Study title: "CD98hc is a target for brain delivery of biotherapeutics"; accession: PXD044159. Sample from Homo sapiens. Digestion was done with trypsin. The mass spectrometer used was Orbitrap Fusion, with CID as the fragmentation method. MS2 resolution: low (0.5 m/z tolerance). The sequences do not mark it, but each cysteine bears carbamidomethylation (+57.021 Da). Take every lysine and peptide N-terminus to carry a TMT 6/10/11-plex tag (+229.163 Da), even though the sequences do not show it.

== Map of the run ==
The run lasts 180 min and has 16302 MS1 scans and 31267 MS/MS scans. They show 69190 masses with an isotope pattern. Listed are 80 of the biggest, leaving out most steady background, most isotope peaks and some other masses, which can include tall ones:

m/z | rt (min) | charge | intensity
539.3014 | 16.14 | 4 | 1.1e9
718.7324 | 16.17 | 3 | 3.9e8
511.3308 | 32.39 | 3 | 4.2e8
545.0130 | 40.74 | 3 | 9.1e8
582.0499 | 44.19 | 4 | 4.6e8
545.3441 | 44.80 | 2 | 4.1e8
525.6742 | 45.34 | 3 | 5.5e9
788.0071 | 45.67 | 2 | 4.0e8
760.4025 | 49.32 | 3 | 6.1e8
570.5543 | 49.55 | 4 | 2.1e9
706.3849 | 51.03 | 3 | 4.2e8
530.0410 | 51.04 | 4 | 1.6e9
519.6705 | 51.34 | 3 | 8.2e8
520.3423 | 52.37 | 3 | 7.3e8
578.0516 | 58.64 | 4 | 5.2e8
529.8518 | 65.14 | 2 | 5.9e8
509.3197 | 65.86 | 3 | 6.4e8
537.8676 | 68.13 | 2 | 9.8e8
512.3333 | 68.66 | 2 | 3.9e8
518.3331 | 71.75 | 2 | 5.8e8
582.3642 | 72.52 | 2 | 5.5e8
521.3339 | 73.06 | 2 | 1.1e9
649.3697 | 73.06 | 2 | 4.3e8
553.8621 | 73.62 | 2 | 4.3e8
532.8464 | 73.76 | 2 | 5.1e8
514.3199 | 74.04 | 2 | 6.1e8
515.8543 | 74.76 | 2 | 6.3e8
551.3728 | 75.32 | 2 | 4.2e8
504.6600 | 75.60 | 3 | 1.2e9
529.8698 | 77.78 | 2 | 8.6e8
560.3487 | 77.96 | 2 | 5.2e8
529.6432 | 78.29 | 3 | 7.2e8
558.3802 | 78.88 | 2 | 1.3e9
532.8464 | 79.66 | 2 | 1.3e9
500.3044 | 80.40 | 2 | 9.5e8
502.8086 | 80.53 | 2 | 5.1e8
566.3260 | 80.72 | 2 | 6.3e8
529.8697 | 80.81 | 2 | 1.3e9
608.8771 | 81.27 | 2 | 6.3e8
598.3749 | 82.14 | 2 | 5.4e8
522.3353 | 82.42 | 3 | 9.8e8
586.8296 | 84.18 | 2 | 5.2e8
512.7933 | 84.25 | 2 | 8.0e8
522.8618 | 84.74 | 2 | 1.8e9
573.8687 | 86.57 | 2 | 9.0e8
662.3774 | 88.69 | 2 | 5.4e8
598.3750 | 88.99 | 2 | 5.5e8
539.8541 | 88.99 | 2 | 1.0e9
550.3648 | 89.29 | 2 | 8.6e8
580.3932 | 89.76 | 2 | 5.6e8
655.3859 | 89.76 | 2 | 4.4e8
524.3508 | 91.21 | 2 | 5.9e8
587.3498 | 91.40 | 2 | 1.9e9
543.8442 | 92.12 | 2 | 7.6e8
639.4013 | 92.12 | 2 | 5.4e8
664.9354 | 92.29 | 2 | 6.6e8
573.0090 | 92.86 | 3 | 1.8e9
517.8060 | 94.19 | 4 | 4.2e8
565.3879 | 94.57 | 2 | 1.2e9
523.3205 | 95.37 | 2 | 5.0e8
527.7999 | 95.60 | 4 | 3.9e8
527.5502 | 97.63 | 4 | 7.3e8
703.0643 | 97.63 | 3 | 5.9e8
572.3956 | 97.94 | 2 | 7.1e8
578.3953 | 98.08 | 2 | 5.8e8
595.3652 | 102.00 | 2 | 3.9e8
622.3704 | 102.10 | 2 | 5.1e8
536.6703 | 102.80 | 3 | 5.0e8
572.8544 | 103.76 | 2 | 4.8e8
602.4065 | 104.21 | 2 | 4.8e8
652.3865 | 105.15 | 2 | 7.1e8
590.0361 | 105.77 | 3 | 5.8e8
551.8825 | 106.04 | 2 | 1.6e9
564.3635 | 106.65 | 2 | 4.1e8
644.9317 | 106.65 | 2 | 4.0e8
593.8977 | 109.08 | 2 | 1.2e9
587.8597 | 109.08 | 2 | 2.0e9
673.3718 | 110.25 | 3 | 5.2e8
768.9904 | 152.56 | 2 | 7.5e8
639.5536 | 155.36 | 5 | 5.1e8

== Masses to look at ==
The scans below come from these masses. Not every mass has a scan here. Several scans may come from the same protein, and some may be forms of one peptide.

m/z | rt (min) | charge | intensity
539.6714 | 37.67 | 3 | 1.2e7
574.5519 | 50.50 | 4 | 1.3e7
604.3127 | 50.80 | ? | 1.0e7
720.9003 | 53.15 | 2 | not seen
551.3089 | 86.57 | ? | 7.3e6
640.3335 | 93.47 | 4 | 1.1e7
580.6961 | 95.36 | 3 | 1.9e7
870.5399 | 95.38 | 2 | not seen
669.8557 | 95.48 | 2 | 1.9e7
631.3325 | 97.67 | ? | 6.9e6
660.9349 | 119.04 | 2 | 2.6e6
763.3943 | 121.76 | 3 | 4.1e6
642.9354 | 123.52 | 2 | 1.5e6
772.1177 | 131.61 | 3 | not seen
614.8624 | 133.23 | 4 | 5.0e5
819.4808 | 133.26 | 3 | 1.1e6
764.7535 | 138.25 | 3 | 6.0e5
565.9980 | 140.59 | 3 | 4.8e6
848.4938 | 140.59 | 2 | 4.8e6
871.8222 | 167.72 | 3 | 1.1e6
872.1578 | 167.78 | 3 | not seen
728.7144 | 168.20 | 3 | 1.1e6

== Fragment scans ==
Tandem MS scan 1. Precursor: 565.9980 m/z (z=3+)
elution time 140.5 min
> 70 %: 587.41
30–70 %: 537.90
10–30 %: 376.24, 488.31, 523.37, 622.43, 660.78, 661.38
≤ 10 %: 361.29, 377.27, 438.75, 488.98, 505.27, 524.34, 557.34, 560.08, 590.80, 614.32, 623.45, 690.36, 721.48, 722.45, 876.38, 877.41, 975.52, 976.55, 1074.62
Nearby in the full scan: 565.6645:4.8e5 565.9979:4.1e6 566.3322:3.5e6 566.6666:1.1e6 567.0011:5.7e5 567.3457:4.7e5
Best match: ATNSSWVVVFK
Match probability: 0.99
Protein: Clathrin coat assembly protein AP180 (SNAP91, O60641)
Peak labels: b9^2+ (587.41); b8^2+ (537.90); y2 (523.37); b10^2+ (660.78); y3 (622.43); y1 (376.24); a3 or b7^2+ (488.31); y4 (721.48); y3 isotope (623.45); y2 isotope (524.34); b7 (975.52); b6 (876.38); precursor-H2O^3+ (560.08); b8 (1074.62); y4 isotope (722.45); b7 isotope (976.55); b5 (690.36); b6 isotope (877.41); y1 isotope (377.27)

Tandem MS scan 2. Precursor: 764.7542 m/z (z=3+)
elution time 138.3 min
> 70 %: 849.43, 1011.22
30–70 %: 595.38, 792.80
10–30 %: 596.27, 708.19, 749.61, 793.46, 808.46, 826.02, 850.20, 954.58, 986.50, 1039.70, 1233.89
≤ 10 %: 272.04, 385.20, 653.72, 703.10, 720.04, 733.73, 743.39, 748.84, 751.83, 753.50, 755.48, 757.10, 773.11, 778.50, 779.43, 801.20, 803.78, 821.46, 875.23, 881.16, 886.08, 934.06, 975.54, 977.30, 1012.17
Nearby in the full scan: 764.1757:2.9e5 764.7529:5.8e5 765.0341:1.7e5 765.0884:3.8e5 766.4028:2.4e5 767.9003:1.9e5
Best match: QVLQCQPAACQALPLLPR
Match probability: 0.90
Protein: Leucine-rich repeat-containing protein 14 (LRRC14, Q15048)
Peak labels: b13^2+ (849.43); b16^2+ (1011.22); y5 (595.38); b12^2+ (792.80); b15^2+ (954.58); b6 (986.50); y5 isotope (596.27); y2 (272.04); y3 (385.20); y12^2+ (653.72)

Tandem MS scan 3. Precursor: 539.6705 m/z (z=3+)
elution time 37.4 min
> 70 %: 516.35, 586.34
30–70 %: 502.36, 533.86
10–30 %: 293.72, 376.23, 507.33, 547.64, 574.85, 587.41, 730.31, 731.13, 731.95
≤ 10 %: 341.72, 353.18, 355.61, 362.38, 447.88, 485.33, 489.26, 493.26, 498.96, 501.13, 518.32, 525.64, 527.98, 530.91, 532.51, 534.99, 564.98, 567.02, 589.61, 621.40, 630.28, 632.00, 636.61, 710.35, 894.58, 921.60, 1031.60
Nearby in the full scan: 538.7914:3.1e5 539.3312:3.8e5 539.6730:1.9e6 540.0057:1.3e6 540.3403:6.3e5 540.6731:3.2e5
Best match: RVPQPSHPLK
Match probability: 0.99
Protein: Disheveled-associated activator of morphogenesis 2 (DAAM2, Q86T65)
Peak labels: y3 (586.34); b7^2+ (516.35); precursor-H2O^3+ (533.86); y1 (376.23); b7-H2O^2+ (507.33); y3 isotope (587.41); y3^2+ (293.72); b4 (710.35); b2 (485.33); b6^2+ (447.88); b6 (894.58); y2 (489.26); y8^2+ (567.02); y4^2+ (362.38); b9^2+ (621.40); y7^2+ (518.32); b4^2+ (355.61); b8^2+ (564.98); b7 (1031.60)

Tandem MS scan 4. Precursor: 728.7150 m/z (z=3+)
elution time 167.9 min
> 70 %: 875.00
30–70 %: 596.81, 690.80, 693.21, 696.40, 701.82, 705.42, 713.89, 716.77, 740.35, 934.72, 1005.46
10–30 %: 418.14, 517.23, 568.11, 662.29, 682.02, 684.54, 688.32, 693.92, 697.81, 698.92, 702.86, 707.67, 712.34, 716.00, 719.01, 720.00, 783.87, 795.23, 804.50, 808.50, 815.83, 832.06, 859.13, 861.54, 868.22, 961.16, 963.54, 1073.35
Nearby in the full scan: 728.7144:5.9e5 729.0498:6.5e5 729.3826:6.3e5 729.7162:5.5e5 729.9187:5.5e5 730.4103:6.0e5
Best match: NVIM(+15.99)FLGDGMGVSTVTAAR
Match probability: 0.90
Protein: Alkaline phosphatase, tissue-nonspecific isozyme (ALPL, P05186)
Peak labels: b15-H2O^2+ (875.00); b9^2+ (596.81); b16^2+ (934.72); b11^2+ (690.80); b12^2+ (740.35); b18^2+ (1005.46); y7 (705.42); b17-H2O^2+ (961.16); y4 (418.14); b10^2+ (662.29); b6 (963.54); b13^2+ (783.87); y9 (861.54); y8 (804.50); y5 (517.23); y7-NH3 (688.32); b11-H2O^2+ (682.02)

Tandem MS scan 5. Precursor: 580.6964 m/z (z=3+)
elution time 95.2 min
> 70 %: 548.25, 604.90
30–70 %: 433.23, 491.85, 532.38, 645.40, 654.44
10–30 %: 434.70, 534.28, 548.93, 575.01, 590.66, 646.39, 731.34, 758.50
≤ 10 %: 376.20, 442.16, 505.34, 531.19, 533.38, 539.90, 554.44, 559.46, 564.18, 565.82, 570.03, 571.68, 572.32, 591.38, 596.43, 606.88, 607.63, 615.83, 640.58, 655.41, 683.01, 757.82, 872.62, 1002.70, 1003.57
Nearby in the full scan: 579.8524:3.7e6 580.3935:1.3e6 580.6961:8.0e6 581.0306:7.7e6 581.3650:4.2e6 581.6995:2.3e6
Best match: VTTTVHNIIVGK
Match probability: 0.99
Protein: Oxysterol-binding protein 1 (OSBP, P22059)
Peak labels: b8^2+ (548.25); b9^2+ (604.90); b10^2+ (654.44); y3 (532.38); b7^2+ (491.85); y4 (645.40); y2 (433.23); b6^2+ (434.70); y5 (758.50); precursor-H2O^3+ (575.01); y4 isotope (646.39); b5 (731.34); b11^2+ (683.01); y3 isotope (533.38); y7^2+ (505.34); y6 (872.62); b3 (531.19); y1 (376.20)

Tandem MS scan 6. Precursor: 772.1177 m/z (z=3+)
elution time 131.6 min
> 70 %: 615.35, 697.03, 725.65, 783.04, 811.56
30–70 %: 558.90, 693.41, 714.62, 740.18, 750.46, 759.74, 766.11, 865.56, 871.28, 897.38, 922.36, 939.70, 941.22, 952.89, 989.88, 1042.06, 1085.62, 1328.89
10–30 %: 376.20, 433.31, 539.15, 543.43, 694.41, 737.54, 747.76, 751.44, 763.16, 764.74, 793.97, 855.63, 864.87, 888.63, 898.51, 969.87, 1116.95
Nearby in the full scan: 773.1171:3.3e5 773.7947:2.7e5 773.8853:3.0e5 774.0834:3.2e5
Best match: KPFTAILYGN(+0.98)GPGYK
Match probability: 0.98
Protein: Alkaline phosphatase, tissue-nonspecific isozyme (ALPL, P05186)
Peak labels: b10^2+ (783.04); b7^2+ (615.35); b11^2+ (811.56); b8^2+ (697.03); b9^2+ (725.65); y5 (750.46); b6^2+ (558.90); y7 (922.36); y4 (693.41); precursor-H2O^3+ (766.11); y8 (1085.62); y6 (865.56); y14-H2O^2+ (855.63); y6^2+ (433.31); y1 (376.20); b14^2+ (969.87); y5 isotope (751.44); y14^2+ (864.87); b13^2+ (888.63); y8^2+ (543.43); y4 isotope (694.41); y2 (539.15); b6 (1116.95)

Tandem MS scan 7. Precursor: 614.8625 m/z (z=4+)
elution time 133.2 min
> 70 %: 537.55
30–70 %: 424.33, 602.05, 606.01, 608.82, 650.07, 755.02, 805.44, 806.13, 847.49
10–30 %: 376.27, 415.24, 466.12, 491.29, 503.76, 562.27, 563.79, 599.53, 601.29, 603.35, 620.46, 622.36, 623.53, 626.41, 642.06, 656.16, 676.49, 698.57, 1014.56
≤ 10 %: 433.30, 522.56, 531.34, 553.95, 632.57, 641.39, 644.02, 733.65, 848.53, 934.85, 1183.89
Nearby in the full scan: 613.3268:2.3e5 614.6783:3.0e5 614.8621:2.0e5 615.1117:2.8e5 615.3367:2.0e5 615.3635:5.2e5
Best match: RPLMVLGSQALLTPTSADK
Match probability: 0.90
Protein: 2-hydroxyacyl-CoA lyase 2 (ILVBL, A1L0T0)
Peak labels: b13^2+ (805.44); b12^2+ (755.02); y6 (847.49); y6^2+ (424.33); b11^2+ (698.57); y2 (491.29); b10^2+ (642.06); y3 (562.27); y1 (376.27); y6 isotope (848.53); y8^2+ (531.34)

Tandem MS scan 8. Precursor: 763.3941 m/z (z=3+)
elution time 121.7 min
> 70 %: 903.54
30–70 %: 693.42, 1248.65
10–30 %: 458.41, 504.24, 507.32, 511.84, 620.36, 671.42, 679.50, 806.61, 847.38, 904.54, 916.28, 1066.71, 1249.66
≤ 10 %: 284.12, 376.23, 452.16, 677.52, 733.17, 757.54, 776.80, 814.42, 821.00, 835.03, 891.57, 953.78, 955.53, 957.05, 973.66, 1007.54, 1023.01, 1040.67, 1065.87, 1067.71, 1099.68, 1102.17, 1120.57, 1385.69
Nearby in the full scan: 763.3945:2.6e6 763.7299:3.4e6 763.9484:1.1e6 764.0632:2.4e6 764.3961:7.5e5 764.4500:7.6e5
Best match: LDCTQCLQHPWLMK
Match probability: 0.99
Protein: Myosin light chain kinase, smooth muscle (MYLK, Q15746)
Peak labels: y5 (903.54); b8 (1248.65); b9^2+ (693.42); y5 isotope (904.54); y3 (620.36); y2 (507.32); y12^2+ (916.28); b2 (458.41); b5 (847.38); b8 isotope (1249.66); y4 (806.61); b6^2+ (504.24); y1 (376.23); b12^2+ (891.57); b7 (1120.57); b9 (1385.69); y5^2+ (452.16); precursor-H2O^3+ (757.54); b6 (1007.54); b11^2+ (835.03); b13^2+ (957.05); y6 (1040.67); y13^2+ (973.66)

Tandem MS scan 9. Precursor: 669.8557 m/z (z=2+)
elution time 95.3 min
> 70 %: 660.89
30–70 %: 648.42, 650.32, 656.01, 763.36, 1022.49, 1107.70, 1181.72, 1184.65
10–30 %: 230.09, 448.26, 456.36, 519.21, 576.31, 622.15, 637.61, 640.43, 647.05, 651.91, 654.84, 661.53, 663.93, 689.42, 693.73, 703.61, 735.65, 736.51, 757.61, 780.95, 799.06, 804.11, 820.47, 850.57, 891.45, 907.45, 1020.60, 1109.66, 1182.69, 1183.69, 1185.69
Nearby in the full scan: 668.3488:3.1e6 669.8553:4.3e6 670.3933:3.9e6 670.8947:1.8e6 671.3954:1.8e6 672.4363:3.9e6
Best match: SMAMISGLSGR
Match probability: 0.99
Protein: Myosin light chain kinase, smooth muscle (MYLK, Q15746)
Peak labels: precursor-H2O^2+ (660.89); b9 (1107.70); b5 (763.36); y10 (1022.49); b4 (650.32); b3 (519.21); y6 (576.31); b8 (1020.60); b6 (850.57); y8 (820.47); y9 (891.45); y7 (689.42); b7 (907.45); b2 (448.26)

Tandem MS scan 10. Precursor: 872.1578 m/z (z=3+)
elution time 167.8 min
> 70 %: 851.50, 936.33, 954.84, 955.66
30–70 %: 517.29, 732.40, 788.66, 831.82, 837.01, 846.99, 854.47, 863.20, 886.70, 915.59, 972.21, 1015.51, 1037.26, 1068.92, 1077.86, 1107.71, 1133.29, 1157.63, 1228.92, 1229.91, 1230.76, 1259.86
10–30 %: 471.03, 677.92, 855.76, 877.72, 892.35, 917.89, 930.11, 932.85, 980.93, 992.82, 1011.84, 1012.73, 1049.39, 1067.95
Best match: ALLQERPSTESMQAVILGLTAR isolated at M+1
Match probability: 0.60
Protein: Leucine-rich repeat-containing protein 14 (LRRC14, Q15048), if the peptide is right
Peak labels: b15^2+ (936.33); b14^2+ (886.70); y21^2+ (1157.63); y12 (1259.86); b18^2+ (1077.86); y17^2+ (915.59); y5 (517.29); b6^2+ (471.03); b10^2+ (677.92); b17^2+ (1049.39); b14-H2O^2+ (877.72); b16^2+ (992.82)

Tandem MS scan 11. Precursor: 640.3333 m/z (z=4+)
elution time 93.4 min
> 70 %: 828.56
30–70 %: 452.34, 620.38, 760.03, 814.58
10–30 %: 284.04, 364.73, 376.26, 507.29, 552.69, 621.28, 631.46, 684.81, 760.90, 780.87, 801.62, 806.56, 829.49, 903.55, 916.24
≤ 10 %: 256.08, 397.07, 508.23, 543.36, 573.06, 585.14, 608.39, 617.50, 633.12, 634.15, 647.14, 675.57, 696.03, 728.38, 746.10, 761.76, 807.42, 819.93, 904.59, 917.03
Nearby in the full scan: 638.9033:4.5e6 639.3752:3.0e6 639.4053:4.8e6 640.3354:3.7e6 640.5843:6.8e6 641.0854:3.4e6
Relative to scan 8, this peptide measures about 270.14 Da heavier. The peaks in common include that scan's y1, y2, y3, y4, y5, y5^2+ and y12^2+. Shifted by that mass, divided by the ion's charge: scan 8's b2 to 728.38 (b4 here), b9^2+ to 828.56 (b11^2+ here).
Best match: NRLDCTQCLQHPWLMK
Match probability: 0.99
Protein: Myosin light chain kinase, smooth muscle (MYLK, Q15746)
Peak labels: b11^2+ (828.56); b10^2+ (760.03); y5^2+ (452.34); y3 (620.38); y2 (507.29); b4^2+ (364.73); b11^3+ (552.69); y3 isotope (621.28); y4 (806.56); b14^3+ (684.81); y12^2+ (916.24); y1 (376.26); y5 (903.55); b13^3+ (647.14); b12^3+ or y7^2+ (585.14); b4 (728.38); b9^2+ (696.03); y5 isotope (904.59); y2 isotope (508.23); y4 isotope (807.42)

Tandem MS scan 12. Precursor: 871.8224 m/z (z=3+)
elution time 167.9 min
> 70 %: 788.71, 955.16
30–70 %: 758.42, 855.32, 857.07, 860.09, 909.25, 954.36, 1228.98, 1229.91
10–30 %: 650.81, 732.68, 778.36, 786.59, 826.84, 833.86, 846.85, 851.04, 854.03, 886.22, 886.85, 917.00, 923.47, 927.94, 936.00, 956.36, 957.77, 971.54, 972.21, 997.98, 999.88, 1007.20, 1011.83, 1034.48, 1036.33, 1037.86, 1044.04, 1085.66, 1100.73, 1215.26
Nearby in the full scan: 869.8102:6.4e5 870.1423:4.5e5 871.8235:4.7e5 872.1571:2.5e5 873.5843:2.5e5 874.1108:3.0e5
Best match: ALLQERPSTESMQAVILGLTAR
Match probability: 0.30
Protein: Leucine-rich repeat-containing protein 14 (LRRC14, Q15048), if the peptide is right
Peak labels: y15^2+ (788.71); b13^2+ (851.04); b15^2+ (936.00); y19^2+ (1044.04); b6-NH3 (923.47); b14^2+ (886.85); y20^2+ (1100.73)

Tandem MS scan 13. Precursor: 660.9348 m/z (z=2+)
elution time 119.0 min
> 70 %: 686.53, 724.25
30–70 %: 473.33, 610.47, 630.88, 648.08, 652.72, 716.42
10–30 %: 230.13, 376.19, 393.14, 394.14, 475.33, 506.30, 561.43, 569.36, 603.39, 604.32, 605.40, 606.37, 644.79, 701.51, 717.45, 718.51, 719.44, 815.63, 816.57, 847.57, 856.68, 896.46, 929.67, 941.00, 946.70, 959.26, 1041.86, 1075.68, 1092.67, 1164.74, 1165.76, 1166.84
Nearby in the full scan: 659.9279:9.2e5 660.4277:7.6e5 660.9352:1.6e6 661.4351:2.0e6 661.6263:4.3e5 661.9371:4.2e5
Best match: YIVIQVK
Match probability: 0.99
Protein: Ral GTPase-activating protein subunit alpha-1 (RALGAPA1, Q6GYQ0)
Peak labels: y4 (716.42); b2 (506.30); y1 (376.19); y5 (815.63); b3 (605.40); y2 (475.33); b1 (393.14); y3 (603.39)

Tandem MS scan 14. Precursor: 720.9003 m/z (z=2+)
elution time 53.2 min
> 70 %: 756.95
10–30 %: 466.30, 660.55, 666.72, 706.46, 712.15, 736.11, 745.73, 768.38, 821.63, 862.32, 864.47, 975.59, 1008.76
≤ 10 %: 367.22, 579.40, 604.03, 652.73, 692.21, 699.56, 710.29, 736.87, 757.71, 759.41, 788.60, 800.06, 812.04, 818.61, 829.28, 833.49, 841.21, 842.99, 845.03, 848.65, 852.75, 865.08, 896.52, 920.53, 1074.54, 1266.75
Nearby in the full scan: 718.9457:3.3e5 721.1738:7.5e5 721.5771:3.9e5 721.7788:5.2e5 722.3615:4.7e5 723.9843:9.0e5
Best match: HVIGLQMGSNR
Match probability: 0.85
Protein: Transgelin (TAGLN, Q01995)
Peak labels: b7 (1008.76); y9 (975.59); y8 (862.32); precursor-H2O^2+ (712.15); b2 (466.30); y10 (1074.54); b1 (367.22); y6 (692.21); b10 (1266.75); b3 (579.40)

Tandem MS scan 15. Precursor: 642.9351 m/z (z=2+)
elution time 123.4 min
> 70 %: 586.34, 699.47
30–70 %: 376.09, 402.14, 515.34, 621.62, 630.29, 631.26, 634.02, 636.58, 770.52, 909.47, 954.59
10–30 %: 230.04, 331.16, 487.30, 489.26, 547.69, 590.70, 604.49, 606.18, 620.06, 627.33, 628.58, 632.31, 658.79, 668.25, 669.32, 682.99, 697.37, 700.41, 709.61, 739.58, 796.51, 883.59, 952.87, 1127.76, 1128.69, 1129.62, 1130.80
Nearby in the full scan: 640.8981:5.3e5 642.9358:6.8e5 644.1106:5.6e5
Best match: TALAPLIK
Match probability: 0.90
Also possible: TALAPLLK (confidence 0.10)
I/L variants: identical fragment masses.
Protein: E3 ubiquitin-protein ligase NEDD4 (NEDD4, P46934) (or a close relative)
Peak labels under the best match: y4 (699.47); b4 (586.34); y5 (770.52); b3 (515.34); y1 (376.09); precursor-H2O^2+ (634.02); b7 (909.47); y7 (954.59); b2 (402.14); y6 (883.59); y4 isotope (700.41); a3 (487.30); y2 (489.26); b6 (796.51); b1 (331.16)

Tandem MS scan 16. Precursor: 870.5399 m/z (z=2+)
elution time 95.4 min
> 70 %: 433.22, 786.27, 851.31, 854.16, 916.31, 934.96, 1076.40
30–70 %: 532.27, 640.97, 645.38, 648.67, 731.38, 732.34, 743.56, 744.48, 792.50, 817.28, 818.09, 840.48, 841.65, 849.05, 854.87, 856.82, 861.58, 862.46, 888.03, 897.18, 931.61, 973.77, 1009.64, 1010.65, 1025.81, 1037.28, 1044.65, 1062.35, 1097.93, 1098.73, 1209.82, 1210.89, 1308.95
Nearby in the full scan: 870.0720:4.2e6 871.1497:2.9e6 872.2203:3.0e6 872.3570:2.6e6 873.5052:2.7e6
Same neutral mass as scan 5, in a different charge state and at about the same time. Recurring here: scan 5's b5, y2, y3 and y4.
Best match: VTTTVHNIIVGK
Match probability: 0.90
Protein: Oxysterol-binding protein 1 (OSBP, P22059)
Peak labels: y2 (433.22); b5 (731.38); y7 (1009.64); y9 (1209.82); y4 (645.38); precursor-H2O^2+ (861.58); y3 (532.27); y9 isotope (1210.89); b5 isotope (732.34)

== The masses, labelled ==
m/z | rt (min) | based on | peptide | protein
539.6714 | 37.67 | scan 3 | RVPQPSHPLK | DAAM2
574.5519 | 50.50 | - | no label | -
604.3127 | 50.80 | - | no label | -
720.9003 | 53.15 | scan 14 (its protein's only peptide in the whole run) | HVIGLQMGSNR | TAGLN (rests on one peptide)
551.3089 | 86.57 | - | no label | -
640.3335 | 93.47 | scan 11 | NRLDCTQCLQHPWLMK | MYLK
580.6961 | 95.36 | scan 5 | VTTTVHNIIVGK | OSBP
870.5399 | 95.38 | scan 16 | VTTTVHNIIVGK | OSBP
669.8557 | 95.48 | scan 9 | SMAMISGLSGR | MYLK
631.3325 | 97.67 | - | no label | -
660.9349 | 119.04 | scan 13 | YIVIQVK | RALGAPA1
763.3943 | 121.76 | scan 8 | LDCTQCLQHPWLMK | MYLK
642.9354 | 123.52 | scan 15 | TALAPLIK | NEDD4 (or a close relative)
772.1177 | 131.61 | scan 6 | KPFTAILYGN(+0.98)GPGYK | ALPL
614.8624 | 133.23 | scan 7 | RPLMVLGSQALLTPTSADK | ILVBL
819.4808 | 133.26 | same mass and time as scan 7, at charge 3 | RPLMVLGSQALLTPTSADK | ILVBL
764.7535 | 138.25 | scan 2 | QVLQCQPAACQALPLLPR | LRRC14
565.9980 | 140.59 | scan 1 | ATNSSWVVVFK | SNAP91
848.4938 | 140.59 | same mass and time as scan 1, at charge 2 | ATNSSWVVVFK | SNAP91
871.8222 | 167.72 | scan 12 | ALLQERPSTESMQAVILGLTAR (only a guess) | LRRC14, if the peptide is right
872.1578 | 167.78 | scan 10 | ALLQERPSTESMQAVILGLTAR isolated at M+1 (uncertain) | LRRC14, if the peptide is right
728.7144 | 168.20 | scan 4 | NVIM(+15.99)FLGDGMGVSTVTAAR | ALPL

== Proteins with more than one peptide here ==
- Scans 4 and 6: 2 peptides of Alkaline phosphatase, tissue-nonspecific isozyme (ALPL, P05186). These scans cover residues 53-71 and 408-422 of its 524 residues.
- Scans 8, 9 and 11: 3 peptides of Myosin light chain kinase, smooth muscle (MYLK, Q15746). These scans cover residues 1706-1721 and 1760-1770 of its 1914 residues.